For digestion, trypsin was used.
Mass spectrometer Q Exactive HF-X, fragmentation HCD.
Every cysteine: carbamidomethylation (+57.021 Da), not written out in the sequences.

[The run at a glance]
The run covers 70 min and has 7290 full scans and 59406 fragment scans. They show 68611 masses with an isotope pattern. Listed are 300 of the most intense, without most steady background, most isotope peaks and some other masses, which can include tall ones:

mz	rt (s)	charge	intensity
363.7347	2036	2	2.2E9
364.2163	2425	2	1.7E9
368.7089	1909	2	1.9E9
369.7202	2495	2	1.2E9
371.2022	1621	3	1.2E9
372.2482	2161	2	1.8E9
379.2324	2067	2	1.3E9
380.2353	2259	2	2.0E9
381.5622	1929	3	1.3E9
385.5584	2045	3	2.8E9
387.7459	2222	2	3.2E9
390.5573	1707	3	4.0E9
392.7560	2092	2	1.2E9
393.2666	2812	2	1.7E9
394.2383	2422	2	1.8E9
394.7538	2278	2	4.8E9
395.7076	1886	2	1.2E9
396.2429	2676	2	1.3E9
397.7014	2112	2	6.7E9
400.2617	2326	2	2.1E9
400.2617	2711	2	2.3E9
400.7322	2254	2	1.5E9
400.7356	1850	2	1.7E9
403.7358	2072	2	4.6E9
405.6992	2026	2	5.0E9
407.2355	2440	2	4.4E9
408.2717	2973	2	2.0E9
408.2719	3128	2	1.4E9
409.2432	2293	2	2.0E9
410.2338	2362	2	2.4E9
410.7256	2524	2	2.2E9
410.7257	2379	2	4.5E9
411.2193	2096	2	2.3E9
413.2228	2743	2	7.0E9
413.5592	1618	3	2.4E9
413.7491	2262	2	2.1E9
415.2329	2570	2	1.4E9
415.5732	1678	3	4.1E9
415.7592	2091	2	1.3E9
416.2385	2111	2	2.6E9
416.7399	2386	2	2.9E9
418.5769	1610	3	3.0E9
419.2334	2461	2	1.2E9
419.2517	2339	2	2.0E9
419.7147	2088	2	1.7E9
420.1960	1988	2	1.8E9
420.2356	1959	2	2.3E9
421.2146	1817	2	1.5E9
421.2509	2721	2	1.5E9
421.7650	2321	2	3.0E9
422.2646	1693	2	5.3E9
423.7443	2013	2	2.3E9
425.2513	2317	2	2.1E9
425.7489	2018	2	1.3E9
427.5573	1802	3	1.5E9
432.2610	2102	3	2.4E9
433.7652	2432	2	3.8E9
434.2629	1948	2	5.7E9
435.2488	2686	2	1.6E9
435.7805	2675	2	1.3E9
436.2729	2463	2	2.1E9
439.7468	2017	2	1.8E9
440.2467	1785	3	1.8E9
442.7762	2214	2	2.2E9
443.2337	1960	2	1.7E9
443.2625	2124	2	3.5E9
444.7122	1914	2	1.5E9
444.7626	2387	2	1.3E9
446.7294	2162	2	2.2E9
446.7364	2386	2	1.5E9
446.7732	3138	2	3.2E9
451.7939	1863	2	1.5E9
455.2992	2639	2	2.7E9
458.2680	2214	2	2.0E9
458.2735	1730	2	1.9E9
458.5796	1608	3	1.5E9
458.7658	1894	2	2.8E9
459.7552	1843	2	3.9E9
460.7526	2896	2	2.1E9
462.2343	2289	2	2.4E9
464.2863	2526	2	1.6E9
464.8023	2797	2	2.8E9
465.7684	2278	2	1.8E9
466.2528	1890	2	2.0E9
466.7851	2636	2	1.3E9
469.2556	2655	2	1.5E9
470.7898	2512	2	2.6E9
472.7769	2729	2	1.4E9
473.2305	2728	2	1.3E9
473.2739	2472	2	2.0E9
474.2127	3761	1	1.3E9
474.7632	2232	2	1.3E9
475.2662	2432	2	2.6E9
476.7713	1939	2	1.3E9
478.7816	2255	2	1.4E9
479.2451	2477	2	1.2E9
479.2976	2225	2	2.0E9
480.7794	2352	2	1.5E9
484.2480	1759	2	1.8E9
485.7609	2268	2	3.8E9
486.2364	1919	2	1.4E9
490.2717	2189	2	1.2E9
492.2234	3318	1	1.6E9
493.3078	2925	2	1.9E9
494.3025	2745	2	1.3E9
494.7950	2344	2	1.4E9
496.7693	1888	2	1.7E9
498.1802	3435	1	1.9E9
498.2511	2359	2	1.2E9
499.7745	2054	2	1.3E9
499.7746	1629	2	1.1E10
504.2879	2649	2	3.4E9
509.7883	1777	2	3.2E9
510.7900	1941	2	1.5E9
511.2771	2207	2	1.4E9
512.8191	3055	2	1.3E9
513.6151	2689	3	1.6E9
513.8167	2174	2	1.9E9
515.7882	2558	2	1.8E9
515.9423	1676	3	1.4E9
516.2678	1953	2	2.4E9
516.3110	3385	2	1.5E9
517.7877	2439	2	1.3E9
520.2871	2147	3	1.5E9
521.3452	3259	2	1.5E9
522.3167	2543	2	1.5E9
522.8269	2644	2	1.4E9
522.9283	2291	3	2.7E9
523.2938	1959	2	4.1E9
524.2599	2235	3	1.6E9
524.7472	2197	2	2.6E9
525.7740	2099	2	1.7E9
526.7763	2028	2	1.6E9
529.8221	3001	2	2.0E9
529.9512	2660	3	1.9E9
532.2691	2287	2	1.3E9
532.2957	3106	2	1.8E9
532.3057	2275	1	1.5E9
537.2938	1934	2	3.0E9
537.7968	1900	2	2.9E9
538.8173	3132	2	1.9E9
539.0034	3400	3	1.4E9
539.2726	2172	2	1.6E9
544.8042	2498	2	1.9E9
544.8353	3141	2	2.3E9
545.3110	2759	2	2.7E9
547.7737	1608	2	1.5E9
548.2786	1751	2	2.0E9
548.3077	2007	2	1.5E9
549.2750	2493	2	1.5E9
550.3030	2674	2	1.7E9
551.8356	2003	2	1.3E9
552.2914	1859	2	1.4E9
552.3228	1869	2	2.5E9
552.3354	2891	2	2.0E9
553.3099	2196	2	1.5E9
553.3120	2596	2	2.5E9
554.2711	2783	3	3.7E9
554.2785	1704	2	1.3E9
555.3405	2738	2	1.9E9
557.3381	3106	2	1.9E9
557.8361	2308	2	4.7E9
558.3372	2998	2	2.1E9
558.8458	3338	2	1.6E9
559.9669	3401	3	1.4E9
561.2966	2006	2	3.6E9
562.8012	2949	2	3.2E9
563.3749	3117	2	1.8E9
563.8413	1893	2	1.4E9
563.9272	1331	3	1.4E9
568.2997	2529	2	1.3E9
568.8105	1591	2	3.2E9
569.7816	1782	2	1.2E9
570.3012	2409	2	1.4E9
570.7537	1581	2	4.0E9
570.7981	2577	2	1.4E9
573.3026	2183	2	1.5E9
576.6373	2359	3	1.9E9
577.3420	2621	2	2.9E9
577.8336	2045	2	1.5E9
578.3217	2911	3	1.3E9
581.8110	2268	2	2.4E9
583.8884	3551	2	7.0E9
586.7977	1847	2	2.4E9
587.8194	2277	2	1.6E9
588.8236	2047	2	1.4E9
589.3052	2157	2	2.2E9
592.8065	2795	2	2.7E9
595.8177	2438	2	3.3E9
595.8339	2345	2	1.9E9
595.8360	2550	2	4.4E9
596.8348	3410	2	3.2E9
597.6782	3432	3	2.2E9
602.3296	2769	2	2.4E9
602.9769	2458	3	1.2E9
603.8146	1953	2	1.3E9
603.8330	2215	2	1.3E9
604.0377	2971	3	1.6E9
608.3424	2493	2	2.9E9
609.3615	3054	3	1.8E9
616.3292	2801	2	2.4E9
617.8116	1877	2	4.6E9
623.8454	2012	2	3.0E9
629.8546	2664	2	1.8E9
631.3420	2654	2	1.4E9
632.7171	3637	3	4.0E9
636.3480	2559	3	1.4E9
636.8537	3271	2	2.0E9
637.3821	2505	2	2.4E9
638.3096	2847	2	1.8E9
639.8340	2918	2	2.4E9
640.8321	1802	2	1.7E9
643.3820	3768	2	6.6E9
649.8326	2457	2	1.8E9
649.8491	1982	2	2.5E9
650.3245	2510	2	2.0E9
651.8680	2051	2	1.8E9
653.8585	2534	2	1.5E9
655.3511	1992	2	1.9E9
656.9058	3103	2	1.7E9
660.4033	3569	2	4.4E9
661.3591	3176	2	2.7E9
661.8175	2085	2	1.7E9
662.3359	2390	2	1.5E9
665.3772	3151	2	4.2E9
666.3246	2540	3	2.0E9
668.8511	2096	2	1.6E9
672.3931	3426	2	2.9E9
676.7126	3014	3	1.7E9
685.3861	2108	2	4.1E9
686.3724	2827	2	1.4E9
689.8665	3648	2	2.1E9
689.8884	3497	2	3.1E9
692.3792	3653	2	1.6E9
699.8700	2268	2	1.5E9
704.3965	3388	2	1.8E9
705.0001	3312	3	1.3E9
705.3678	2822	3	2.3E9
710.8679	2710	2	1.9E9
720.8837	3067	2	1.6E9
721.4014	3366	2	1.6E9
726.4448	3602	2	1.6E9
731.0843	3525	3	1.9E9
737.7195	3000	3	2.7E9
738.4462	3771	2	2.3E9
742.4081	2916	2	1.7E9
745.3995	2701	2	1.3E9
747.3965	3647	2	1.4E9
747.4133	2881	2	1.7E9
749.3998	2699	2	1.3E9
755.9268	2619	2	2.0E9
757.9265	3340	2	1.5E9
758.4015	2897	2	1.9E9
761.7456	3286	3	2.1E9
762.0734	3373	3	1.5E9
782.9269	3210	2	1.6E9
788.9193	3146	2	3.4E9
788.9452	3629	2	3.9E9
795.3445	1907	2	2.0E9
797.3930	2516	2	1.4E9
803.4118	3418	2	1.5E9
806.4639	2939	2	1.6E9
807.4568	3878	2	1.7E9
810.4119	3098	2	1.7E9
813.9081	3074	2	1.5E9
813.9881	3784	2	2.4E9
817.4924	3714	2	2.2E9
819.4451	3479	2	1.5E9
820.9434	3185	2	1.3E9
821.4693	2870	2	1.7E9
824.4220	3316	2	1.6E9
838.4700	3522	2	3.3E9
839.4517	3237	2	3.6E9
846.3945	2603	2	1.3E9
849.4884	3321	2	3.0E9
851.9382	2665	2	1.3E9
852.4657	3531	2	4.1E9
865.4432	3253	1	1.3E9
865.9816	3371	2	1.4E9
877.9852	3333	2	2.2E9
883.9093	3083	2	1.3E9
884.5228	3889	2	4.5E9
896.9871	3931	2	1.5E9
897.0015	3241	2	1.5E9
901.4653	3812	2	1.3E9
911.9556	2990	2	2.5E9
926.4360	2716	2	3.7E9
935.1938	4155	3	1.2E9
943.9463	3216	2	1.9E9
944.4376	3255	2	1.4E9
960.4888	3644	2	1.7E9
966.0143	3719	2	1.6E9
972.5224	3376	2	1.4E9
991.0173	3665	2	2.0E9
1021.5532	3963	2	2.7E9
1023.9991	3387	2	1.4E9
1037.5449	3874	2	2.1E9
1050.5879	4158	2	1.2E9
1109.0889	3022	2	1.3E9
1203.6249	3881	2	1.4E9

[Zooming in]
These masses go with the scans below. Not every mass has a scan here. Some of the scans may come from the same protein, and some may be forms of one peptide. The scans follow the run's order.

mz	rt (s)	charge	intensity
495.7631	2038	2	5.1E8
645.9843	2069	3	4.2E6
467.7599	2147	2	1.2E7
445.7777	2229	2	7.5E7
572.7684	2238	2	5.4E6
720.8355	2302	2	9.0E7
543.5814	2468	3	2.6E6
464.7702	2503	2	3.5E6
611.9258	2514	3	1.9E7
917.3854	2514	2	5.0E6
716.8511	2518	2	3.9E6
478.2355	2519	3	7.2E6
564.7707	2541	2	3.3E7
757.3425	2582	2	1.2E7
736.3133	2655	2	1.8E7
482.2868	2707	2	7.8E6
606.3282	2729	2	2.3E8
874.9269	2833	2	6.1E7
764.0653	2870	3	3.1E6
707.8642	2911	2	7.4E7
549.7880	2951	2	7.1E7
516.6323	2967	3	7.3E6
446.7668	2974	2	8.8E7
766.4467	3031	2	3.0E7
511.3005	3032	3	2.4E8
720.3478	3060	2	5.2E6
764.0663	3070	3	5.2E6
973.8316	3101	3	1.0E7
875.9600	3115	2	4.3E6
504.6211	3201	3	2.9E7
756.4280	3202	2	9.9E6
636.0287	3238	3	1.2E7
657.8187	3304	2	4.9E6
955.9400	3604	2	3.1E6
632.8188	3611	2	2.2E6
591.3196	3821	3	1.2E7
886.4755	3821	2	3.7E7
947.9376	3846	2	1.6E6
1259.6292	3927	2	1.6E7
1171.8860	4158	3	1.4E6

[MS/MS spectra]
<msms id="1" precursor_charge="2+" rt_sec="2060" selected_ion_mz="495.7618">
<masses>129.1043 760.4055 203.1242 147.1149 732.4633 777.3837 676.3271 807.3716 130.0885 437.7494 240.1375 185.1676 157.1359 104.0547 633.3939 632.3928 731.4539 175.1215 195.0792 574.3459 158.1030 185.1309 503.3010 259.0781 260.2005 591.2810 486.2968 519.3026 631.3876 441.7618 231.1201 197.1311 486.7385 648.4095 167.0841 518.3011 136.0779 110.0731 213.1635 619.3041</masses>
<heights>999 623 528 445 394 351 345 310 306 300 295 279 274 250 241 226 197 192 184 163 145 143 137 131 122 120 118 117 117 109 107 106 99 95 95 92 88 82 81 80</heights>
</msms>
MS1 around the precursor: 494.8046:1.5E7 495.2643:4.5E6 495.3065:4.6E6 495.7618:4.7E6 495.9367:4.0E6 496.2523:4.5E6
Interpretation: DGDKWQLK with an M+1 precursor, 75%; else other, 25%
Fragment assignments: {"y1": 147.1149, "y1-NH3": 130.0885, "y7²⁺": 437.7494, "y4": 574.3459, "y2": 260.2005, "precursor-NH3²⁺": 486.7385}

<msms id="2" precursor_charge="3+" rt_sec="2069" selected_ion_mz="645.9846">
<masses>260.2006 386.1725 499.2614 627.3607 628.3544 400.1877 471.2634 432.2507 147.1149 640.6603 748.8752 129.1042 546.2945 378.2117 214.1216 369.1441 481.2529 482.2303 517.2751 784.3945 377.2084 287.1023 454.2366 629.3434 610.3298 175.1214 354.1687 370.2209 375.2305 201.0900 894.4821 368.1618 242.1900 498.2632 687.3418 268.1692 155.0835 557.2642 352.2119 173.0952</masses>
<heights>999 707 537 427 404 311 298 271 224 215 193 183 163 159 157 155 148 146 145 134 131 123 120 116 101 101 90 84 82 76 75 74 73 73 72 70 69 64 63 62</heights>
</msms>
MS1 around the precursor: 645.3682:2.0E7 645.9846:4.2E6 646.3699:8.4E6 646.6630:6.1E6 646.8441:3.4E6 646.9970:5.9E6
Interpretation: no reliable match

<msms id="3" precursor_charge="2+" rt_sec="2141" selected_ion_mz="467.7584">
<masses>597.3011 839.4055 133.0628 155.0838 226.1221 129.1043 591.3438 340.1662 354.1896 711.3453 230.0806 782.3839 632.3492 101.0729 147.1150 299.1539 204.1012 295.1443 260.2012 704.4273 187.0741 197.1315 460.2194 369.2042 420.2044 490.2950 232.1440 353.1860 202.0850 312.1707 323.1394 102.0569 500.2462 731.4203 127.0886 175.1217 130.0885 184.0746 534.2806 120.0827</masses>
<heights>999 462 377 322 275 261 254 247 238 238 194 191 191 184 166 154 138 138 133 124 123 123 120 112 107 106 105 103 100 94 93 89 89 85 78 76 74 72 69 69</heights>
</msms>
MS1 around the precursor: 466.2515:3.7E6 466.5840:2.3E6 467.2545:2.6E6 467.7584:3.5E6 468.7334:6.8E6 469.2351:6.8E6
Interpretation: NDLTTEIK with an M+1 precursor, 99%
Fragment assignments: {"y1-H2O": 129.1043, "y5": 591.3438, "b2": 230.0806, "y1": 147.1150, "y2": 260.2012, "y6": 704.4273, "y4": 490.2950, "a2": 202.0850, "imm(E)": 102.0569, "y1-NH3": 130.0885}

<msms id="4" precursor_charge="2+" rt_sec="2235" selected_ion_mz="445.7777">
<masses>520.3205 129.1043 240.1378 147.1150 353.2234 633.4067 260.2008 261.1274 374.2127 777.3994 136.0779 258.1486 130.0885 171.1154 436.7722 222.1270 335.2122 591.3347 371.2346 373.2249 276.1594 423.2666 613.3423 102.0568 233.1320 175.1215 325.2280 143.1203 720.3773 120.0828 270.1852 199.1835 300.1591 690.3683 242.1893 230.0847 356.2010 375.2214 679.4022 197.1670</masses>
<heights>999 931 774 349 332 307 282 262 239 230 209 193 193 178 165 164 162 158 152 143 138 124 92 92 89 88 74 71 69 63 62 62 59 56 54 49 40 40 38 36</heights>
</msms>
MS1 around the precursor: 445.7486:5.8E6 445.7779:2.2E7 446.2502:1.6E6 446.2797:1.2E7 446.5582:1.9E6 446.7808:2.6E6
Interpretation: EKIPYLK, 99%
Fragment assignments: {"y4": 520.3205, "y1-H2O": 129.1043, "b2-H2O": 240.1378, "y1": 147.1150, "b3-H2O": 353.2234, "y5": 633.4067, "y2": 260.2008, "internal PY": 261.1274, "internal IPY": 374.2127, "imm(Y)": 136.0779, "b2": 258.1486, "y1-NH3": 130.0885, "precursor-H2O²⁺": 436.7722, "b3": 371.2346, "y3": 423.2666, "b5-H2O": 613.3423, "a1": 102.0568, "internal PY-CO": 233.1320, "y2-H2O": 242.1893}

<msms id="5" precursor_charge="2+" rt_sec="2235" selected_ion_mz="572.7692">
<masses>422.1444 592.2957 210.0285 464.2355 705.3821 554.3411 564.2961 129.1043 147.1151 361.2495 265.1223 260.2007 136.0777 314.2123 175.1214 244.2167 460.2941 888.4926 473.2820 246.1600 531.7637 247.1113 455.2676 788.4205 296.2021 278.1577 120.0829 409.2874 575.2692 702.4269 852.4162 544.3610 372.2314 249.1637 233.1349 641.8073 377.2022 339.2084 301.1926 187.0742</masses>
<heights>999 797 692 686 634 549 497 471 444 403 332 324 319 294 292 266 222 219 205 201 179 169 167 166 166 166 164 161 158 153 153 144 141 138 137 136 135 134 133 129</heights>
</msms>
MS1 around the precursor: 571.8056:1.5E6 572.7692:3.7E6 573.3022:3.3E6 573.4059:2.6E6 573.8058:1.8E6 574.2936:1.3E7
Interpretation: EYM(+15.99)IQSMAR, 99%
Fragment assignments: {"b3-H2O": 422.1444, "y5": 592.2957, "y4": 464.2355, "y6": 705.3821, "a2": 265.1223, "imm(Y)": 136.0777, "y1": 175.1214, "y2": 246.1600, "y7-CH4SO": 788.4205, "y5-NH3": 575.2692, "y7": 852.4162, "y3": 377.2022}

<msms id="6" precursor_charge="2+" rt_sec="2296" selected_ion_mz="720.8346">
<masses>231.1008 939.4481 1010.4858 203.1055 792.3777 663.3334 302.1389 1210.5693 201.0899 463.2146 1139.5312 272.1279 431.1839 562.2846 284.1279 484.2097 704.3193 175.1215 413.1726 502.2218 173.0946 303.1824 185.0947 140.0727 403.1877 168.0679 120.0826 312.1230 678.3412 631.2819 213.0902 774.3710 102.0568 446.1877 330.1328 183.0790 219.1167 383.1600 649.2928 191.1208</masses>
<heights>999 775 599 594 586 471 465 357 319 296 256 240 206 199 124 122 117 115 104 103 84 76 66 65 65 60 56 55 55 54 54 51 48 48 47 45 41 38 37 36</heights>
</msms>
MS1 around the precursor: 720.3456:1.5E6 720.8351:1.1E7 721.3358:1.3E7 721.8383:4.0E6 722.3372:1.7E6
Interpretation: TEAEAFETVCQR, 99%
Fragment assignments: {"b2": 231.1008, "y7": 939.4481, "y8": 1010.4858, "a2": 203.1055, "y6": 792.3777, "y5": 663.3334, "b3": 302.1389, "y10": 1210.5693, "internal EA": 201.0899, "y3": 463.2146, "y9": 1139.5312, "internal AEA": 272.1279, "b4": 431.1839, "y4": 562.2846, "b3-H2O": 284.1279, "b5-H2O": 484.2097, "y1": 175.1215, "b4-H2O": 413.1726, "b5": 502.2218, "internal EA-CO": 173.0946, "y2": 303.1824, "a4": 403.1877, "imm(F)": 120.0826, "internal EAE-H2O": 312.1230, "b6-H2O": 631.2819, "b2-H2O": 213.0902, "y6-H2O": 774.3710, "imm(E)": 102.0568, "y3-NH3": 446.1877, "internal EAE": 330.1328, "internal EA-H2O": 183.0790, "internal AF": 219.1167, "b6": 649.2928, "internal AF-CO": 191.1208}

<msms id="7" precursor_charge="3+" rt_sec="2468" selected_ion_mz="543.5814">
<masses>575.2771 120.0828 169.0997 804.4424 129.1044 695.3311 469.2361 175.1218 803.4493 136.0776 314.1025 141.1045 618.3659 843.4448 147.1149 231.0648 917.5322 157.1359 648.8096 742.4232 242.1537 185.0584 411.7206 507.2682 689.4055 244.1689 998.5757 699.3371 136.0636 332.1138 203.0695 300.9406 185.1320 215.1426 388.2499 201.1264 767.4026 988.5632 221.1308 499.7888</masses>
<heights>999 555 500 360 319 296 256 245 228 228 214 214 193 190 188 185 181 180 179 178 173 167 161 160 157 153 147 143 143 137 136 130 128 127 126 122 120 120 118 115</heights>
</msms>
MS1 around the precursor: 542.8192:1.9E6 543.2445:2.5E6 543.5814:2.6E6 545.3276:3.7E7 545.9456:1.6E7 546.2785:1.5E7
Interpretation: DDTFPDDYVGDGRR with an M+1 precursor, 90%
Fragment assignments: {"y10²⁺": 575.2771, "imm(F)": 120.0828, "y8²⁺": 469.2361, "y1": 175.1218, "imm(Y)": 136.0776, "b3-H2O": 314.1025, "b2": 231.0648, "y11²⁺": 648.8096, "y7²⁺": 411.7206, "y12²⁺": 699.3371, "b3": 332.1138, "a2": 203.0695, "y3": 388.2499}

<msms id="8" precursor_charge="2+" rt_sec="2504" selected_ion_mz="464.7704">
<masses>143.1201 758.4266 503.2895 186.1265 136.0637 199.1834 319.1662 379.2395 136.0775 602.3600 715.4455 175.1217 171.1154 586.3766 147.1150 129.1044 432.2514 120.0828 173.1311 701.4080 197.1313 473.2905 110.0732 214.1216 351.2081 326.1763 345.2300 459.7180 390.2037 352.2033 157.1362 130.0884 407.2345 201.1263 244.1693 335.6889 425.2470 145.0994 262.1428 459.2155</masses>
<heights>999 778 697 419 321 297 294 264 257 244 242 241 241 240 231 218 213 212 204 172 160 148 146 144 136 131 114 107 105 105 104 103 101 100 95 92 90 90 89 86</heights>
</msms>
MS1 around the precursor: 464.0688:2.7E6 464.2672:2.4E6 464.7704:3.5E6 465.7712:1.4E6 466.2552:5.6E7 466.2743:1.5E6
Interpretation: GIGDIQGIR, 99%
Fragment assignments: {"a2": 143.1201, "y7": 758.4266, "y1": 175.1217, "b2": 171.1154, "y5": 586.3766, "y6": 701.4080, "y4": 473.2905, "y6²⁺": 351.2081, "y3": 345.2300}

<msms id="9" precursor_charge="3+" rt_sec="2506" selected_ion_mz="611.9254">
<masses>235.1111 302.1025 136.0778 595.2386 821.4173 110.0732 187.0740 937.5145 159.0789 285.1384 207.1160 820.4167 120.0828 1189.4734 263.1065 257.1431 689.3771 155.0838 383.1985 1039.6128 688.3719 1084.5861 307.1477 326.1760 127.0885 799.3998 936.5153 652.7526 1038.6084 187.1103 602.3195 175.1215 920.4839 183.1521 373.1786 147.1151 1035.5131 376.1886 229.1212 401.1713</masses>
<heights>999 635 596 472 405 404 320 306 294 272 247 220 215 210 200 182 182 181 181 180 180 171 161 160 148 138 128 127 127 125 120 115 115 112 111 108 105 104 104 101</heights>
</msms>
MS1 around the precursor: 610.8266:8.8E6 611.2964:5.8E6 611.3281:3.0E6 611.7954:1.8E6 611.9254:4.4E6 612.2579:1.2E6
Interpretation: DFGPLDPNCDCHVCK, 90%
Fragment assignments: {"a2": 235.1111, "y9²⁺": 595.2386, "imm(H)": 110.0732, "imm(F)": 120.0828, "y9": 1189.4734, "b2": 263.1065, "internal GPLD": 383.1985, "y2": 307.1477, "internal PLD": 326.1760, "y10²⁺": 652.7526, "y1": 147.1151}

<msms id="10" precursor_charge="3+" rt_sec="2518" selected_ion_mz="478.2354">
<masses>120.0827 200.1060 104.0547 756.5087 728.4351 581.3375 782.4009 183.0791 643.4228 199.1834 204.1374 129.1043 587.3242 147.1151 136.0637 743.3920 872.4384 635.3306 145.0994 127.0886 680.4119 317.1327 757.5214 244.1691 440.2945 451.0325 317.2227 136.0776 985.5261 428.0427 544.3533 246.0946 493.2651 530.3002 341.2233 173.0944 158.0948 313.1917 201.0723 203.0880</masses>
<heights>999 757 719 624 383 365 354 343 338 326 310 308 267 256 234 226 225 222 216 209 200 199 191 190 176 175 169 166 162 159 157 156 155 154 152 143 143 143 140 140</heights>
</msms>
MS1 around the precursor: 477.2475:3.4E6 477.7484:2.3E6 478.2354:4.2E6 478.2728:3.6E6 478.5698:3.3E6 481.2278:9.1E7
Interpretation: MNAMLESFHQPK, 99%
Fragment assignments: {"imm(F)": 120.0827, "imm(M)": 104.0547, "y1-H2O": 129.1043, "y1": 147.1151, "y6": 743.3920, "y7": 872.4384, "b3": 317.1327, "y2": 244.1691, "y8": 985.5261, "b2": 246.0946, "y8²⁺": 493.2651}
Likely also present: AQLVQVIGK, 2+, precursor 478.31. Ions: b2 200.1060, y2 204.1374, b3 313.1917, y3 317.2227, y5 544.3533, y6 643.4228, y7 756.5087

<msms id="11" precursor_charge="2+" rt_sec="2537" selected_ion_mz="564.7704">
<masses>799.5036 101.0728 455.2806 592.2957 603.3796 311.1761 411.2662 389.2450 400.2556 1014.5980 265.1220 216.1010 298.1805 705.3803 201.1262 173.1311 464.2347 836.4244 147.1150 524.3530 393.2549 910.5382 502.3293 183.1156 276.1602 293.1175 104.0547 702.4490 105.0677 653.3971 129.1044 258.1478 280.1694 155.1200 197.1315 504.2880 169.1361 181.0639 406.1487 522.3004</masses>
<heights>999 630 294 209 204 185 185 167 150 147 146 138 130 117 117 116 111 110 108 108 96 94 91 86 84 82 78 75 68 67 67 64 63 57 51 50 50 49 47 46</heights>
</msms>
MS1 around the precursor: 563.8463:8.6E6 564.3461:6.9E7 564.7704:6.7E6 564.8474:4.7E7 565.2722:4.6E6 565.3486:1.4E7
Compared with scan 5, the neutral mass is about 16.00 Da lighter. Recurring here: that scan's y4, y5 and y6. Shifted by that mass: that scan's y7 to 836.4244.
Interpretation: EYMIQSMAR, 99%
Fragment assignments: {"imm(Q)": 101.0728, "y5": 592.2957, "a2": 265.1220, "y6": 705.3803, "y4": 464.2347, "y7": 836.4244, "b2": 293.1175, "imm(M)": 104.0547, "b3-H2O": 406.1487}
Likely also present: ISQPVTIIEK, 2+, precursor 564.35. Ions: y1 147.1150, b2 201.1262, y2 276.1602, y3 389.2450, y4 502.3293, y5 603.3796, y6 702.4490, y7 799.5036, y9 1014.5980

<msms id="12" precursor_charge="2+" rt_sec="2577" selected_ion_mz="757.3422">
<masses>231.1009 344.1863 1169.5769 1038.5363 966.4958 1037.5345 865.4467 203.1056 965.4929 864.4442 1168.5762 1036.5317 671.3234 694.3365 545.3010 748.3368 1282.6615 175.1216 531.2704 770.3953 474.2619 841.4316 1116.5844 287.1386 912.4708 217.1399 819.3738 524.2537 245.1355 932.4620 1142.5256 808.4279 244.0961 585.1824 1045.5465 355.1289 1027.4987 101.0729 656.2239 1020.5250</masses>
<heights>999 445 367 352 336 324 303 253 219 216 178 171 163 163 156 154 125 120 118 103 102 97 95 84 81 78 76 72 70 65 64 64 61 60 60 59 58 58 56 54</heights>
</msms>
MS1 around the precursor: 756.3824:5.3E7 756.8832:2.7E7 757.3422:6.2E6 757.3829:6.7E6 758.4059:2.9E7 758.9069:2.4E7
Interpretation: QDQDDAAVFAYDR, 99%
Fragment assignments: {"y5": 671.3234, "precursor-H2O²⁺": 748.3368, "y1": 175.1216, "y6": 770.3953, "y7": 841.4316, "y8": 912.4708, "y4": 524.2537, "y10": 1142.5256, "b2": 244.0961, "b5-NH3": 585.1824, "b3-NH3": 355.1289, "y9": 1027.4987, "a1": 101.0729, "b6-NH3": 656.2239}
Likely also present: TEIMATGLYNQNR, 2+, precursor 755.88. Ions: b2 231.1009, b3 344.1863, y4 531.2704, y5 694.3365, y7 864.4442, y8 965.4929, y9 1036.5317

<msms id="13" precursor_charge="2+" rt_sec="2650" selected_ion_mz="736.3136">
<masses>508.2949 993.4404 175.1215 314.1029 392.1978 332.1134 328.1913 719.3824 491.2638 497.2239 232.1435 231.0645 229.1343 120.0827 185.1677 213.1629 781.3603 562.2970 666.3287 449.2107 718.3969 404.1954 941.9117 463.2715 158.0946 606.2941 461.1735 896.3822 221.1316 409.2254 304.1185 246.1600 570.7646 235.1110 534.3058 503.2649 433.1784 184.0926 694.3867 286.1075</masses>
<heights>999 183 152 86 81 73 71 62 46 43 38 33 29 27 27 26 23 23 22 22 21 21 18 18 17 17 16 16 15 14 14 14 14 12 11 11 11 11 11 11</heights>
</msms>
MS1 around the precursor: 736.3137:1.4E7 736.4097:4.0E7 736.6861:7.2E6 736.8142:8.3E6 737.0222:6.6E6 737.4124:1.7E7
Interpretation: DDTFPDDYVGDGR, 99%
Fragment assignments: {"y9": 993.4404, "y1": 175.1215, "b3-H2O": 314.1029, "b3": 332.1134, "y9²⁺": 497.2239, "y2": 232.1435, "b2": 231.0645, "imm(F)": 120.0827, "y7": 781.3603, "y6": 666.3287, "y4": 404.1954, "y1-NH3": 158.0946, "b4-H2O": 461.1735, "y8": 896.3822, "a3": 304.1185, "y10²⁺": 570.7646, "y5": 503.2649}

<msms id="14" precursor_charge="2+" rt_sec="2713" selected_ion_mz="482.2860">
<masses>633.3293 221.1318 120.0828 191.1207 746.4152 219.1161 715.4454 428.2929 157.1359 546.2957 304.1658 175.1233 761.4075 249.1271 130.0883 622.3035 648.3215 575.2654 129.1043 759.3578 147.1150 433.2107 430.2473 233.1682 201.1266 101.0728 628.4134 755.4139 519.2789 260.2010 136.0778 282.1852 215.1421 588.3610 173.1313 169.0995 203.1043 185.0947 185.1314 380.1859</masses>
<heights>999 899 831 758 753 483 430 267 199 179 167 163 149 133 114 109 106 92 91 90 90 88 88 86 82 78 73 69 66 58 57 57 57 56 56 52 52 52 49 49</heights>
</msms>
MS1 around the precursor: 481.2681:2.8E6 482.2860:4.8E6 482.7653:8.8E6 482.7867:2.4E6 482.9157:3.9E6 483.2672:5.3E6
Interpretation: TFSSLPAIK, 99%
Fragment assignments: {"b6": 633.3293, "a2": 221.1318, "imm(F)": 120.0828, "y7": 715.4454, "y4": 428.2929, "internal AI-CO": 157.1359, "b2": 249.1271, "y1-NH3": 130.0883, "y1-H2O": 129.1043, "y1": 147.1150, "internal SL": 201.1266, "y6": 628.4134, "y2": 260.2010, "internal LPA": 282.1852, "internal SL-CO": 173.1313, "internal PA": 169.0995, "internal AI": 185.1314}

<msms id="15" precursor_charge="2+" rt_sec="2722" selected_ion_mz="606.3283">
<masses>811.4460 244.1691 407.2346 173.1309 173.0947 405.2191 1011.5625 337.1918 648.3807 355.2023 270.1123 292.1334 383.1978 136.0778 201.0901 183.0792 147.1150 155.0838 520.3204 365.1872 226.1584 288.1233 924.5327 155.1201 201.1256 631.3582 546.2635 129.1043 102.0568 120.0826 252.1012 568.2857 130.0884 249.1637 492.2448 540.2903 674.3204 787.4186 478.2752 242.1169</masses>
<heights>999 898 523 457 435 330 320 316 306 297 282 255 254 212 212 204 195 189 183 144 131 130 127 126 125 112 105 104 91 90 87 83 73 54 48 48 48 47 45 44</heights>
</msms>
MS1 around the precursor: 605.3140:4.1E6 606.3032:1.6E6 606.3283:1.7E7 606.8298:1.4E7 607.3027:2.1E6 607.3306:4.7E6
Interpretation: EASIYQIYPK, 99%
Fragment assignments: {"y6": 811.4460, "y2": 244.1691, "y3": 407.2346, "internal SI-CO": 173.1309, "a2": 173.0947, "internal IYQ": 405.2191, "y8": 1011.5625, "y5": 648.3807, "b3-H2O": 270.1123, "internal YQ": 292.1334, "b4-H2O": 383.1978, "imm(Y)": 136.0778, "b2": 201.0901, "b2-H2O": 183.0792, "y1": 147.1150, "y4": 520.3204, "y2-H2O": 226.1584, "b3": 288.1233, "y7": 924.5327, "internal SI": 201.1256, "y5-NH3": 631.3582, "b5-H2O": 546.2635, "y1-H2O": 129.1043, "a1": 102.0568, "internal YQIY": 568.2857, "y1-NH3": 130.0884, "b6-H2O": 674.3204}

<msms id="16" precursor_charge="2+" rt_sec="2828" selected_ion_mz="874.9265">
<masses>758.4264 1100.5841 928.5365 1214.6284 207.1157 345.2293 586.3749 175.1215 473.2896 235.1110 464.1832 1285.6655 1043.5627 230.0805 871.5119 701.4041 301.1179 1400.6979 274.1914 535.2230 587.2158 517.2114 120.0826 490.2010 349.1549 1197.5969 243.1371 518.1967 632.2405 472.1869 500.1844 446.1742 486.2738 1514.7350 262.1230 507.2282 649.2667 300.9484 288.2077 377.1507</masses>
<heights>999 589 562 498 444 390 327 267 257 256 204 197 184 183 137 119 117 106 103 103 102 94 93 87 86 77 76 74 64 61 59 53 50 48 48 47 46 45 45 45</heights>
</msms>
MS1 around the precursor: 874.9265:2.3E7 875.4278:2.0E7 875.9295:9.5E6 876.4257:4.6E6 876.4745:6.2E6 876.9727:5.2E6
Relative to scan 8, this peptide measures about 820.31 Da heavier. Recurring here: scan 8's y1, y3, y4, y5, y6 and y7.
Interpretation: SFNDANGDGIGDIQGIR, 99%
Fragment assignments: {"y7": 758.4264, "y11": 1100.5841, "y9": 928.5365, "y12": 1214.6284, "a2": 207.1157, "y3": 345.2293, "y5": 586.3749, "y1": 175.1215, "y4": 473.2896, "b2": 235.1110, "b4": 464.1832, "y13": 1285.6655, "y10": 1043.5627, "internal ND": 230.0805, "y8": 871.5119, "y6": 701.4041, "internal NDA": 301.1179, "y14": 1400.6979, "b5": 535.2230, "b5-H2O": 517.2114, "imm(F)": 120.0826, "b3": 349.1549, "y12-NH3": 1197.5969, "b5-NH3": 518.1967, "b6-NH3": 632.2405, "b4-H2O": 446.1742, "y15": 1514.7350, "internal FN": 262.1230, "a5": 507.2282, "b6": 649.2667, "y2": 288.2077, "internal FND": 377.1507}

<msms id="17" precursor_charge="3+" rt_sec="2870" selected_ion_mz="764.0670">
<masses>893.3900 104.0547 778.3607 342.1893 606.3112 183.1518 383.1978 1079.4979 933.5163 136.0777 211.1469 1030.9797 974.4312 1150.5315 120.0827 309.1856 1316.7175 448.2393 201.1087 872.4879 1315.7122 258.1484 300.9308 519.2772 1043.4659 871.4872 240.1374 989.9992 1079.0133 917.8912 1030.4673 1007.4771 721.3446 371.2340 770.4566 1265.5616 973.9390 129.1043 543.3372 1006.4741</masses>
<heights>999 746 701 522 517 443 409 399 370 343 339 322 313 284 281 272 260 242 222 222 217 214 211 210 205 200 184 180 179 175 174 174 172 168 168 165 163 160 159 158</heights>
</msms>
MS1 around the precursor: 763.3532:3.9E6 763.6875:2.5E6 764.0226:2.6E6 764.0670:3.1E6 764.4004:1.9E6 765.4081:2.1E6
Interpretation: TPIPW(+15.99)SSADNAGFTTGKPWLK, 25%; else other, 75%
Fragment assignments: {"imm(F)": 120.0827, "y18²⁺": 989.9992, "b19-NH3²⁺": 1007.4771, "y4": 543.3372}

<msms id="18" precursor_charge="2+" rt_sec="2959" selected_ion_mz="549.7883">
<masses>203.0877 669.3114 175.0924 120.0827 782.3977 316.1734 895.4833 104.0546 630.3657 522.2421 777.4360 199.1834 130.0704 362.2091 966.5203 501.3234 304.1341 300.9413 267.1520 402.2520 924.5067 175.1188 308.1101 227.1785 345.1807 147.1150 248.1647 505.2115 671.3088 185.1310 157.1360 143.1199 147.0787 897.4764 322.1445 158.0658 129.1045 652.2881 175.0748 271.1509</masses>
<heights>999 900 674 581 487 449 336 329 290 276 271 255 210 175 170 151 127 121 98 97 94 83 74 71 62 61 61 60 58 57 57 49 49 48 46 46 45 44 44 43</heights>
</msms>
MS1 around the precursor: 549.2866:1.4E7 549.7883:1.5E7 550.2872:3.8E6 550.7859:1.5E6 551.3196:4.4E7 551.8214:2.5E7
Interpretation: SSFFEVVQR, 99%
Fragment assignments: {"imm(F)": 120.0827, "y5": 630.3657, "y6": 777.4360, "y4": 501.3234, "b3-H2O": 304.1341, "y3": 402.2520, "y7": 924.5067, "y1": 175.1188, "a2": 147.0787, "b3": 322.1445, "b2": 175.0748}

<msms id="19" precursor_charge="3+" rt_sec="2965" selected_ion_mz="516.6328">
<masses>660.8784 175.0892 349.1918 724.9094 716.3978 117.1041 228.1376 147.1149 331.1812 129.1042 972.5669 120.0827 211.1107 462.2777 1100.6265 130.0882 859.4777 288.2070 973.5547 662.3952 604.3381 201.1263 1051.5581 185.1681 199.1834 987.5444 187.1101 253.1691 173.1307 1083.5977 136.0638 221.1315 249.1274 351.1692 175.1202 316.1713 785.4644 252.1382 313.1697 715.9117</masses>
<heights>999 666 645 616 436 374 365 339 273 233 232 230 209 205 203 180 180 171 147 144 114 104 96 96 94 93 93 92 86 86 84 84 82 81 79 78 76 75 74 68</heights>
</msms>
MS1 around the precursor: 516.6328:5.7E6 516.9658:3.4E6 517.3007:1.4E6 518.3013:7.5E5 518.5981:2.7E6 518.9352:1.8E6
Interpretation: VQLRPYESIIW(+15.99)K, 90%
Fragment assignments: {"y10²⁺": 660.8784, "y2": 349.1918, "y11²⁺": 724.9094, "y11-NH3²⁺": 716.3978, "b2": 228.1376, "y1": 147.1149, "y2-H2O": 331.1812, "y1-H2O": 129.1042, "b2-NH3": 211.1107, "y3": 462.2777, "y1-NH3": 130.0882, "y5": 662.3952, "y9²⁺": 604.3381, "internal SI": 201.1263, "y8": 1051.5581, "internal SI-CO": 173.1307, "internal IW(+15.99)": 316.1713}

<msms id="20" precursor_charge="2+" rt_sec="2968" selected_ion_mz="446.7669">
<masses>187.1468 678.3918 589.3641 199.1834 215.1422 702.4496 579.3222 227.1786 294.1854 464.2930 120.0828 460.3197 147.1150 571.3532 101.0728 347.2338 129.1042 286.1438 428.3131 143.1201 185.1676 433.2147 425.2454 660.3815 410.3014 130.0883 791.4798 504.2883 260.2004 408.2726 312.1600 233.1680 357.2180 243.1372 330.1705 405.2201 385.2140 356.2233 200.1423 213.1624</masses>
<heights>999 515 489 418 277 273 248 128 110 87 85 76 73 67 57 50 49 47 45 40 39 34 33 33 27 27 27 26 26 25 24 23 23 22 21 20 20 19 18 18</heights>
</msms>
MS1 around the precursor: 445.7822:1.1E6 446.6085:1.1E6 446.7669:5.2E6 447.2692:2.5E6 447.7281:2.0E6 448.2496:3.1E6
Interpretation: TLVN(+0.98)GLFK, 99%
Fragment assignments: {"a2": 187.1468, "y6": 678.3918, "b2": 215.1422, "y5": 579.3222, "y2": 294.1854, "y4": 464.2930, "imm(F)": 120.0828, "y1": 147.1150, "y1-H2O": 129.1042, "internal N(+0.98)GL": 286.1438, "internal LV-CO": 185.1676, "internal N(+0.98)GLF": 433.2147, "y1-NH3": 130.0883, "y7": 791.4798, "internal LVN(+0.98)G": 385.2140, "internal LV": 213.1624}

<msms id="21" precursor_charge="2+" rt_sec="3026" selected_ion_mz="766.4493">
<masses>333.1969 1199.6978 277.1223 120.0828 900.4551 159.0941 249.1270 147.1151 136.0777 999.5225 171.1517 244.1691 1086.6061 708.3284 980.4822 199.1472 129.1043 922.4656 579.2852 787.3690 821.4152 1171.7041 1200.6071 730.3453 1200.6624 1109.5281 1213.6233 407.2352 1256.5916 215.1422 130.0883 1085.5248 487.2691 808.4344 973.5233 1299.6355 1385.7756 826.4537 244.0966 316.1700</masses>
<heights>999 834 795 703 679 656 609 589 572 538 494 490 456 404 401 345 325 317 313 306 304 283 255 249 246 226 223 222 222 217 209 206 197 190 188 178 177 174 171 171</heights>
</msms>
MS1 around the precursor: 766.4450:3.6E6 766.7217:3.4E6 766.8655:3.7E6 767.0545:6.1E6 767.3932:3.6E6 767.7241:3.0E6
Interpretation: VQLRPYESIIWK, 90%
Fragment assignments: {"y2": 333.1969, "b10": 1199.6978, "imm(W)": 159.0941, "y1": 147.1151, "imm(Y)": 136.0777, "b9": 1086.6061, "y1-H2O": 129.1043, "a10": 1171.7041, "y1-NH3": 130.0883, "b8²⁺": 487.2691, "b8": 973.5233, "b11": 1385.7756, "y2-NH3": 316.1700}

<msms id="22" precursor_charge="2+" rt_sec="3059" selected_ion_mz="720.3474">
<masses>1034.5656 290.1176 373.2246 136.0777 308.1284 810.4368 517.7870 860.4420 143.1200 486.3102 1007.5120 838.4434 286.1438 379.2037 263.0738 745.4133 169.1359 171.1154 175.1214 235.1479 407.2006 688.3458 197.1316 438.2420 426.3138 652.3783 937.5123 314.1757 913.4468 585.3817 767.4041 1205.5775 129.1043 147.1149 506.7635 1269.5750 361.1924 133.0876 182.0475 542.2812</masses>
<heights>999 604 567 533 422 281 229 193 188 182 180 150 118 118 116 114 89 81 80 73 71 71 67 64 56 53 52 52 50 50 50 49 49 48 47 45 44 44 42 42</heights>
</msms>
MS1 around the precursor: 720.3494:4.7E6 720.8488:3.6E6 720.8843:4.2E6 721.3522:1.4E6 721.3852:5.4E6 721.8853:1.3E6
Interpretation: GIDM(+15.99)FDCVLPTR, 99%
Fragment assignments: {"y3": 373.2246, "y7": 860.4420, "a2": 143.1200, "y4": 486.3102, "y8": 1007.5120, "b3": 286.1438, "y6": 745.4133, "b2": 171.1154, "y1": 175.1214, "precursor-CH4SO²⁺": 688.3458, "y5": 585.3817, "y10-CH4SO": 1205.5775, "y10": 1269.5750}
Likely also present: GSYVPVADTISGFK, 2+, precursor 720.88. Ions: y1 147.1149, b3 308.1284, b4 407.2006, y4 438.2420, y6 652.3783, y7 767.4041, y8 838.4434, y9 937.5123, y10 1034.5656

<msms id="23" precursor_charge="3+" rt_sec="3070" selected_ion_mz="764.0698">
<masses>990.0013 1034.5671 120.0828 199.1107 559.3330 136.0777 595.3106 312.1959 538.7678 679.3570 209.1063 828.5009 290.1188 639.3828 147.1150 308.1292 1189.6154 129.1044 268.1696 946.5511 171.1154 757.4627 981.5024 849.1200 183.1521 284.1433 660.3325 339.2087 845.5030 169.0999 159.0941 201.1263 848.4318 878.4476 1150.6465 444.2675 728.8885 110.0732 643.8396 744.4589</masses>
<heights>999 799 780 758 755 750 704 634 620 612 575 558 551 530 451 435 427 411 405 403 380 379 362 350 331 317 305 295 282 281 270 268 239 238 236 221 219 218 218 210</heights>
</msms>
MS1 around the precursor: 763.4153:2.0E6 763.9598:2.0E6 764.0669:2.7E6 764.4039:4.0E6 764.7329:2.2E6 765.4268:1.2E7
Interpretation: TPIPWSSADNAGFTTGKPW(+15.99)LK, 35%; else other, 65%
Fragment assignments: {"y18²⁺": 990.0013, "imm(F)": 120.0828, "b2": 199.1107, "y4": 559.3330, "b3": 312.1959, "y1": 147.1150, "y1-H2O": 129.1044, "y8": 946.5511, "a2": 171.1154, "y18³⁺": 660.3325, "y7": 845.5030, "imm(W)": 159.0941, "y16²⁺": 848.4318, "y10": 1150.6465, "y3-H2O": 444.2675, "y6": 744.4589}

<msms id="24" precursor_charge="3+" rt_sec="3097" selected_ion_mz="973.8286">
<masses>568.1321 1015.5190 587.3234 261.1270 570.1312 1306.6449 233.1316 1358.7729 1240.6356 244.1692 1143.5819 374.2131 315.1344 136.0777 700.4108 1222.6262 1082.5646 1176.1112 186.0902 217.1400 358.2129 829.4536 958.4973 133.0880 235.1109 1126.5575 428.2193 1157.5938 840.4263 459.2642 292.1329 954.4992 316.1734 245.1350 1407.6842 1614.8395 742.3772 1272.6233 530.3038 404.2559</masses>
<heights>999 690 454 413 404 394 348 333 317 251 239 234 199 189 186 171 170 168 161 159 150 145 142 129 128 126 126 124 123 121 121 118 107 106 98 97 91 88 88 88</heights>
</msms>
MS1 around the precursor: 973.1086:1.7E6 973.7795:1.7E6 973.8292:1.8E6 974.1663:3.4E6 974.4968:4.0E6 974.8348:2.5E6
Interpretation: MLALAM(+15.99)HGLQGTPYIYQGEEIGATNPK, 98%
Fragment assignments: {"y10": 1015.5190, "y6": 587.3234, "internal PY": 261.1270, "y12": 1306.6449, "internal PY-CO": 233.1316, "b12": 1240.6356, "y2": 244.1692, "y11": 1143.5819, "internal PYI": 374.2131, "imm(Y)": 136.0777, "y7": 700.4108, "b12-H2O": 1222.6262, "b10": 1082.5646, "a2": 217.1400, "y3": 358.2129, "y8": 829.4536, "y9": 958.4973, "y11-NH3": 1126.5575, "y15²⁺": 840.4263, "y4": 459.2642, "internal YQ": 292.1329, "b9": 954.4992, "b3": 316.1734, "b2": 245.1350, "y5": 530.3038}
Likely also present: NAEIIDSSDSANDIVSIGK, 2+, precursor 974.49. Ions: b2 186.0902, b3 315.1344, y4 404.2559, b4 428.2193, y14 1407.6842

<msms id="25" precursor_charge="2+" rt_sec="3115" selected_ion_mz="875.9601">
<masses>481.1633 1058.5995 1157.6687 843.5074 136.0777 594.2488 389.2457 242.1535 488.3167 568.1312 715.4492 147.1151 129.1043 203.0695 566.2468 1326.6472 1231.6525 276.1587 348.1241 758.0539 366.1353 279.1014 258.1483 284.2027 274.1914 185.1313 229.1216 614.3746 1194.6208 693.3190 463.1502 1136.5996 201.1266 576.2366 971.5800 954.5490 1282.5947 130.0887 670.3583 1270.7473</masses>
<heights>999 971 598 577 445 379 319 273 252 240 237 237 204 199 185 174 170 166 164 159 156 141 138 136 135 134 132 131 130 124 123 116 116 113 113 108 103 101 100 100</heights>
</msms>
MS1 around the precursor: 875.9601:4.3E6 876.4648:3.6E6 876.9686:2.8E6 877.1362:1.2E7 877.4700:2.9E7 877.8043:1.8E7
Interpretation: DSYDIVSQGAGGIVLEK, 99%
Fragment assignments: {"b4": 481.1633, "y11": 1058.5995, "y12": 1157.6687, "y9": 843.5074, "imm(Y)": 136.0777, "b5": 594.2488, "y3": 389.2457, "y4": 488.3167, "y7": 715.4492, "y1": 147.1151, "y1-H2O": 129.1043, "b2": 203.0695, "y2": 276.1587, "b3-H2O": 348.1241, "b3": 366.1353, "internal YD": 279.1014, "y2-H2O": 258.1483, "internal DI": 229.1216, "b6": 693.3190, "b4-H2O": 463.1502, "internal DI-CO": 201.1266, "b5-H2O": 576.2366, "y1-NH3": 130.0887, "y13": 1270.7473}

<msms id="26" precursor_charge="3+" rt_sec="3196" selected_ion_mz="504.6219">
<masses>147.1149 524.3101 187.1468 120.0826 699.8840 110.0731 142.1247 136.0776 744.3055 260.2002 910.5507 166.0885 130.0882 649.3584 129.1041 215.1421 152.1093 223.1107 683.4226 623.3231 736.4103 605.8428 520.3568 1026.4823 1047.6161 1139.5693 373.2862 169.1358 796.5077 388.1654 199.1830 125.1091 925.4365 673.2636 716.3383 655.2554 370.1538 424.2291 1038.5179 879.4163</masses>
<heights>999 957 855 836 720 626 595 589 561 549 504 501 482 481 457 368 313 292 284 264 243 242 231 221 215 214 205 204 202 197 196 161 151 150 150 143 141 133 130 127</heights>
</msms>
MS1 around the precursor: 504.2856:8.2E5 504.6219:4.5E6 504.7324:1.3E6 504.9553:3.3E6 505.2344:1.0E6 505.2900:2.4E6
Interpretation: LTSYHNLYFLIK, 99%
Fragment assignments: {"y1": 147.1149, "y8²⁺": 524.3101, "y3²⁺": 187.1468, "imm(F)": 120.0826, "y11²⁺": 699.8840, "imm(H)": 110.0731, "imm(Y)": 136.0776, "y2": 260.2002, "y7": 910.5507, "y1-NH3": 130.0882, "y10²⁺": 649.3584, "y1-H2O": 129.1041, "b2": 215.1421, "y5": 683.4226, "y9²⁺": 605.8428, "y4": 520.3568, "y8": 1047.6161, "b9": 1139.5693, "y3": 373.2862, "y6": 796.5077, "internal SYH": 388.1654, "internal SYH-H2O": 370.1538, "internal LYF": 424.2291}

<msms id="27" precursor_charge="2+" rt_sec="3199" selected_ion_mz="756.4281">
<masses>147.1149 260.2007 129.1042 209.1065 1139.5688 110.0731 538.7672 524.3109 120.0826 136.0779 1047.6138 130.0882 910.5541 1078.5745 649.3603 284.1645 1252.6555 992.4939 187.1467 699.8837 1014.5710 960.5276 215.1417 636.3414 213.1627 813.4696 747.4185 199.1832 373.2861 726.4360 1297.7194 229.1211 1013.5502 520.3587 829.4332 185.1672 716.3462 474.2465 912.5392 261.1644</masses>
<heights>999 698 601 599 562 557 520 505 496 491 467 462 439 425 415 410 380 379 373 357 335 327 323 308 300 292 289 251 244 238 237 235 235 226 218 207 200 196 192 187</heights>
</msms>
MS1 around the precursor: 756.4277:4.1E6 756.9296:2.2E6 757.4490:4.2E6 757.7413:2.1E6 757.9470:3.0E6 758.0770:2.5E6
Same neutral mass as scan 26, in a different charge state and at about the same time. Shared peaks include that scan's y2, y3, y4, y7, y8, y8²⁺, y10²⁺ and y11²⁺.
Interpretation: LTSYHNLYFLIK, 99%
Fragment assignments: {"y1": 147.1149, "y2": 260.2007, "y1-H2O": 129.1042, "b9": 1139.5688, "imm(H)": 110.0731, "y8²⁺": 524.3109, "imm(F)": 120.0826, "imm(Y)": 136.0779, "y8": 1047.6138, "y1-NH3": 130.0882, "y7": 910.5541, "y10²⁺": 649.3603, "b3-H2O": 284.1645, "b10": 1252.6555, "b8": 992.4939, "a2": 187.1467, "y11²⁺": 699.8837, "b2": 215.1417, "precursor-H2O²⁺": 747.4185, "y3": 373.2861, "y10": 1297.7194, "y4": 520.3587, "b7": 829.4332, "b6": 716.3462, "internal FL": 261.1644}

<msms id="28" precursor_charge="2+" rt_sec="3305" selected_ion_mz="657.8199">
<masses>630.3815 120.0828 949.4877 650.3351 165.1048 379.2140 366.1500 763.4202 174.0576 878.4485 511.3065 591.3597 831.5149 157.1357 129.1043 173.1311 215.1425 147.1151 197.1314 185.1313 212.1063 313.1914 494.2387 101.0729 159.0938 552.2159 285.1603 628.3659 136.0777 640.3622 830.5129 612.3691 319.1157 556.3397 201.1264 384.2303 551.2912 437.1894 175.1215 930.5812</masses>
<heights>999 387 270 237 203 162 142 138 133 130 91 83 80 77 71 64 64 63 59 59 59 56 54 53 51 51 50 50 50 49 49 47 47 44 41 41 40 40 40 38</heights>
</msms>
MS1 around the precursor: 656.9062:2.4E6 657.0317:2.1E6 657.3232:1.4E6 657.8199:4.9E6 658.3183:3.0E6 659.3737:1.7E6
Interpretation: FW(+31.99)ADLGVDGFR, 90%
Fragment assignments: {"imm(F)": 120.0828, "y9": 949.4877, "y6": 650.3351, "y3": 379.2140, "b2": 366.1500, "y7": 763.4202, "y8": 878.4485, "y4": 494.2387, "imm(W)": 159.0938, "b4": 552.2159, "b3": 437.1894, "y1": 175.1215}

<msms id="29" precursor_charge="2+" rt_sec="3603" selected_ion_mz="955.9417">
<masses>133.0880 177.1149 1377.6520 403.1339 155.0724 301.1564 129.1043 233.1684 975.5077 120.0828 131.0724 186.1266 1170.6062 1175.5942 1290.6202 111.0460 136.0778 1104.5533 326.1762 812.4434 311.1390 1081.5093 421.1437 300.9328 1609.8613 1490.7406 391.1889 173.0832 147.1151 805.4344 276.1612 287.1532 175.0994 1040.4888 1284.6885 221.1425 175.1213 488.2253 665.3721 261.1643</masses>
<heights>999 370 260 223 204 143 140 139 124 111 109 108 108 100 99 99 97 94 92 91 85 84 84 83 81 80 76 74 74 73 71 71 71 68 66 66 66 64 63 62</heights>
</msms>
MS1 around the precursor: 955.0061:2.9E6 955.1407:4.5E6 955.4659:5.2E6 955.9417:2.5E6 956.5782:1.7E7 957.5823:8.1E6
Interpretation: ESGM(+15.99)ISDAEYFTEFLR, 99%
Fragment assignments: {"y11": 1377.6520, "b4-H2O": 403.1339, "y7": 975.5077, "imm(F)": 120.0828, "y9": 1175.5942, "y10": 1290.6202, "imm(Y)": 136.0778, "y8": 1104.5533, "y6": 812.4434, "b4": 421.1437, "y12": 1490.7406, "y1": 175.1213, "y5": 665.3721}

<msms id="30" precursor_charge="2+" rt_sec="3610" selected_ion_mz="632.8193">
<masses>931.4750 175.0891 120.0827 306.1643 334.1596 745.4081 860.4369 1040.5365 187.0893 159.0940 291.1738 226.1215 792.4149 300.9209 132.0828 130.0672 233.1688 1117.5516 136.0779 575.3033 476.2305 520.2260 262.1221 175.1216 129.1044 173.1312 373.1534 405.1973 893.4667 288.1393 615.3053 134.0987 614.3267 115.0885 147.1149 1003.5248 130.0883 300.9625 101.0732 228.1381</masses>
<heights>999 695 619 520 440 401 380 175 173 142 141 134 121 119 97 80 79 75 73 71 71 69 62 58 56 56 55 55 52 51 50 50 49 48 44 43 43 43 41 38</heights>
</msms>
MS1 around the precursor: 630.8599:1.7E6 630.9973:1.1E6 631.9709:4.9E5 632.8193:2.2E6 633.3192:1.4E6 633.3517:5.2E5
Interpretation: FWADLGVD(-18.01)GFR, 85%; else other, 15%
Fragment assignments: {"y9": 931.4750, "imm(F)": 120.0827, "a2": 306.1643, "b2": 334.1596, "y7": 745.4081, "y8": 860.4369, "imm(W)": 159.0940, "y10": 1117.5516, "y5": 575.3033, "y4": 476.2305, "b4": 520.2260, "y1": 175.1216, "internal WAD": 373.1534, "b3": 405.1973, "b5-H2O": 615.3053}

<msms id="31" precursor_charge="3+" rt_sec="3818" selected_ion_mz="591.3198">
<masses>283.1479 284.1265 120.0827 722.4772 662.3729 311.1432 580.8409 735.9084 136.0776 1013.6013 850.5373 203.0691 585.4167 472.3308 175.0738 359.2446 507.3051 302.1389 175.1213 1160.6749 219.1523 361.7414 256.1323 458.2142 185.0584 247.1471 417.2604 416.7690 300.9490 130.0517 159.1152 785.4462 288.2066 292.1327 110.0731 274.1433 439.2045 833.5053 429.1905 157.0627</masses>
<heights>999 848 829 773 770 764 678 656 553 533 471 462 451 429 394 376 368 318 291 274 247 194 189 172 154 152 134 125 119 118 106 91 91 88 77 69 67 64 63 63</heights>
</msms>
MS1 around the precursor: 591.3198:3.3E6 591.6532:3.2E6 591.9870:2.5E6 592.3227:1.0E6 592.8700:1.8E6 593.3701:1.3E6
Interpretation: DSVFYFYQHLIALR, 99%
Fragment assignments: {"internal FY-CO": 283.1479, "b3-H2O": 284.1265, "imm(F)": 120.0827, "y6": 722.4772, "y10²⁺": 662.3729, "internal FY": 311.1432, "y9²⁺": 580.8409, "y11²⁺": 735.9084, "imm(Y)": 136.0776, "y8": 1013.6013, "y7": 850.5373, "b2": 203.0691, "y5": 585.4167, "y4": 472.3308, "a2": 175.0738, "y3": 359.2446, "y8²⁺": 507.3051, "b3": 302.1389, "y1": 175.1213, "y9": 1160.6749, "internal VF-CO": 219.1523, "y6²⁺": 361.7414, "internal FYF": 458.2142, "b2-H2O": 185.0584, "internal VF": 247.1471, "y7-NH3²⁺": 417.2604, "y12²⁺": 785.4462, "y2": 288.2066, "internal YQ": 292.1327, "imm(H)": 110.0731, "a3": 274.1433, "internal FYQ": 439.2045, "y7-NH3": 833.5053, "internal YQH": 429.1905}

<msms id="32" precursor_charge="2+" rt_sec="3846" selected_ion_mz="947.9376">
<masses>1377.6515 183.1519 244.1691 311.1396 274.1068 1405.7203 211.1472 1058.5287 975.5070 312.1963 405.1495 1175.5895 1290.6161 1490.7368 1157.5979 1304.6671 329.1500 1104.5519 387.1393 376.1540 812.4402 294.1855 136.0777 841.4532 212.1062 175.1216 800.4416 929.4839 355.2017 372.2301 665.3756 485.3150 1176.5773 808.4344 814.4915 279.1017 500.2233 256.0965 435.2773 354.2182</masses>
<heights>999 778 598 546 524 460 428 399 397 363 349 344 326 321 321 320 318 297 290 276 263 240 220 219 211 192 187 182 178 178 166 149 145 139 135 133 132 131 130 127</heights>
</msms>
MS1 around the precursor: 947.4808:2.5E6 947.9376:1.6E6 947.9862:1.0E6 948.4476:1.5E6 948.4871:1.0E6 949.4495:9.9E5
Relative to scan 29, this peptide measures about 16.01 Da lighter. Recurring here: scan 29's y5, y6, y7, y8, y9, y10, y11 and y12.
Interpretation: ESGMISDAEYFTEFLR, 90%
Fragment assignments: {"y11": 1377.6515, "b3": 274.1068, "y7": 975.5070, "b4": 405.1495, "y9": 1175.5895, "y10": 1290.6161, "y12": 1490.7368, "y8": 1104.5519, "b4-H2O": 387.1393, "y6": 812.4402, "imm(Y)": 136.0777, "y1": 175.1216, "y5": 665.3756, "b5-H2O": 500.2233, "b3-H2O": 256.0965, "y3": 435.2773}

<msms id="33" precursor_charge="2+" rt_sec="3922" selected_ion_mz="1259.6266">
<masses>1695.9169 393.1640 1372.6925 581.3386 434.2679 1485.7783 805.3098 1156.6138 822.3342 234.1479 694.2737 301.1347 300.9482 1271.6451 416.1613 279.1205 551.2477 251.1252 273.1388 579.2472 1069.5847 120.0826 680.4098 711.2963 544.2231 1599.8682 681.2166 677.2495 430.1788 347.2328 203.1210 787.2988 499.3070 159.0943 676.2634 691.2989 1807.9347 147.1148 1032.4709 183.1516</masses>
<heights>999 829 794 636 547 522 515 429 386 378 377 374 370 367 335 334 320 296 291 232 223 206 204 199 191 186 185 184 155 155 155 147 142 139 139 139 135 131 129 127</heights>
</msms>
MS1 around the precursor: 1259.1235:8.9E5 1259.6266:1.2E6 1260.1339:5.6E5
Interpretation: FMNWDQPILTDSGGFQVFSLSK with an M+1 precursor, 99%
Fragment assignments: {"y16": 1695.9169, "b3": 393.1640, "y13": 1372.6925, "y5": 581.3386, "y4": 434.2679, "y14": 1485.7783, "b6-NH3": 805.3098, "y11": 1156.6138, "b6": 822.3342, "y2": 234.1479, "b5": 694.2737, "internal NW": 301.1347, "y12": 1271.6451, "internal NWD": 416.1613, "b2": 279.1205, "a4": 551.2477, "a2": 251.1252, "internal NW-CO": 273.1388, "b4": 579.2472, "y10": 1069.5847, "imm(F)": 120.0826, "y6": 680.4098, "internal NWDQ": 544.2231, "b5-NH3": 677.2495, "internal WDQ": 430.1788, "y3": 347.2328, "imm(W)": 159.0943, "b5-H2O": 676.2634, "y1": 147.1148, "b8": 1032.4709}

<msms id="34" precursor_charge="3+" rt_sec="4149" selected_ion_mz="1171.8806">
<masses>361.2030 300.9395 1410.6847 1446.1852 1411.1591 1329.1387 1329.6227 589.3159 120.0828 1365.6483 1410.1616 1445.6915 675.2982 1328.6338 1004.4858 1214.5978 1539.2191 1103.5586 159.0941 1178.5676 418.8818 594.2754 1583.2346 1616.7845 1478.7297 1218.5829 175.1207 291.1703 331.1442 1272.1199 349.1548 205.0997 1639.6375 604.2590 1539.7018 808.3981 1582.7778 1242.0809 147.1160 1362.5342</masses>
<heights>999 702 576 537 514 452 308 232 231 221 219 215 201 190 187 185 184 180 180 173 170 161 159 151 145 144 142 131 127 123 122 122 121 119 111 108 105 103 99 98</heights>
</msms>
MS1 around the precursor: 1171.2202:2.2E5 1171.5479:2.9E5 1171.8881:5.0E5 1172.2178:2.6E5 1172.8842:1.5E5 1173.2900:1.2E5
Interpretation: FGGSSWAYNDATSEFYLHLFDVTQADLDWR with an M+2 precursor, 70%; else FGGSSWAYN(+0.98)DATSEFYLHLFDVTQADLDWR with an M+1 precursor, 30%
Fragment assignments for the first candidate: {"y2": 361.2030, "y24²⁺+i": 1446.1852, "y22²⁺+i": 1329.1387, "y4": 589.3159, "imm(F)": 120.0828, "y11": 1365.6483, "y23²⁺": 1410.1616, "y24²⁺": 1445.6915, "b7-H2O": 675.2982, "y22²⁺": 1328.6338, "y8": 1004.4858, "y9": 1103.5586, "imm(W)": 159.0941, "y19²⁺": 1178.5676, "y12": 1478.7297, "y10": 1218.5829, "y1": 175.1207, "b4-H2O": 331.1442, "b4": 349.1548, "b2": 205.0997, "b6-H2O": 604.2590, "y13²⁺": 808.3981}

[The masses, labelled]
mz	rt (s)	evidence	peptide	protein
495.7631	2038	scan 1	DGDKWQLK with an M+1 precursor (uncertain)	treC, if the peptide is right
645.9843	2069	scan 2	no label	-
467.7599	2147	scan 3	NDLTTEIK with an M+1 precursor	ROK family protein (A0A291KEU7)
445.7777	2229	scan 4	EKIPYLK	treC
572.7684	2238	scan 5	EYM(+15.99)IQSMAR	tgt
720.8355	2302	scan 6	TEAEAFETVCQR	treC
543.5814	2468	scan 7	DDTFPDDYVGDGRR with an M+1 precursor	treC
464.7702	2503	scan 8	GIGDIQGIR	treC
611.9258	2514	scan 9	DFGPLDPNCDCHVCK	tgt
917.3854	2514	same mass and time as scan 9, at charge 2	DFGPLDPNCDCHVCK	tgt
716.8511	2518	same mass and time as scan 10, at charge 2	MNAMLESFHQPK	ROK family protein (A0A291KEU7)
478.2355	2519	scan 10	MNAMLESFHQPK	ROK family protein (A0A291KEU7)
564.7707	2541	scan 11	EYMIQSMAR	tgt
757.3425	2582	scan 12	QDQDDAAVFAYDR	treC
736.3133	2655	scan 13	DDTFPDDYVGDGR	treC
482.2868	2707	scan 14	TFSSLPAIK	ROK family protein (A0A291KEU7)
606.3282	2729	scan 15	EASIYQIYPK	treC
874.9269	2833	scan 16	SFNDANGDGIGDIQGIR	treC
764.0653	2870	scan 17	TPIPW(+15.99)SSADNAGFTTGKPWLK (only a guess)	treC, if the peptide is right
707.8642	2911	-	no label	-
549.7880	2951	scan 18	SSFFEVVQR	ROK family protein (A0A291KEU7)
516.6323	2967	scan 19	VQLRPYESIIW(+15.99)K	treC
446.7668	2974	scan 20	TLVN(+0.98)GLFK	treC
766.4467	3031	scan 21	VQLRPYESIIWK	treC
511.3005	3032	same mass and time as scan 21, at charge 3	VQLRPYESIIWK	treC
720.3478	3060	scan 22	GIDM(+15.99)FDCVLPTR	tgt
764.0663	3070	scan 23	TPIPWSSADNAGFTTGKPW(+15.99)LK (only a guess)	treC, if the peptide is right
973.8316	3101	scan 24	MLALAM(+15.99)HGLQGTPYIYQGEEIGATNPK	treC
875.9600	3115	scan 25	DSYDIVSQGAGGIVLEK	ROK family protein (A0A291KEU7)
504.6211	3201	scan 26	LTSYHNLYFLIK	tgt
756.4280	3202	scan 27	LTSYHNLYFLIK	tgt
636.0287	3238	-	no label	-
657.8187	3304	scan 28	FW(+31.99)ADLGVDGFR	treC
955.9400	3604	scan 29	ESGM(+15.99)ISDAEYFTEFLR	YceG-like family protein (A0A1D2KV89)
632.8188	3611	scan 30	FWADLGVD(-18.01)GFR	treC
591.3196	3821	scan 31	DSVFYFYQHLIALR	treC
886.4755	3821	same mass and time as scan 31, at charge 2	DSVFYFYQHLIALR	treC
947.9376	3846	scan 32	ESGMISDAEYFTEFLR	YceG-like family protein (A0A1D2KV89)
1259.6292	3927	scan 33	FMNWDQPILTDSGGFQVFSLSK with an M+1 precursor	tgt
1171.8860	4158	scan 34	FGGSSWAYNDATSEFYLHLFDVTQADLDWR with an M+2 precursor (uncertain)	treC

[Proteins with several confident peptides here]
- Scans 3, 10, 14, 18 and 25: 5 peptides of ROK family protein (CNY62_04645, A0A291KEU7). These scans cover residues 1-12, 166-173, 264-272, 350-358 and 379-395 of its 399 residues.
- Scans 4, 6, 7, 8, 12, 13, 15, 16, 19, 20, 21, 24, 28, 30, 31 and 34: 14 peptides of Alpha,alpha-phosphotrehalase (treC, A0A1D2LT62). These scans cover residues 8-41, 144-173, 187-197, 207-220, 347-373, 398-409, 454-467, 472-479, 481-493 and 540-551 of its 556 residues. Scans 1, 17 and 23 may belong here too.
- Scans 5, 9, 11, 22, 26, 27 and 33: 5 peptides of Queuine tRNA-ribosyltransferase (tgt, A0A1D2LQ71). These scans cover residues 85-106, 159-167, 264-275, 299-313 and 334-345 of its 380 residues.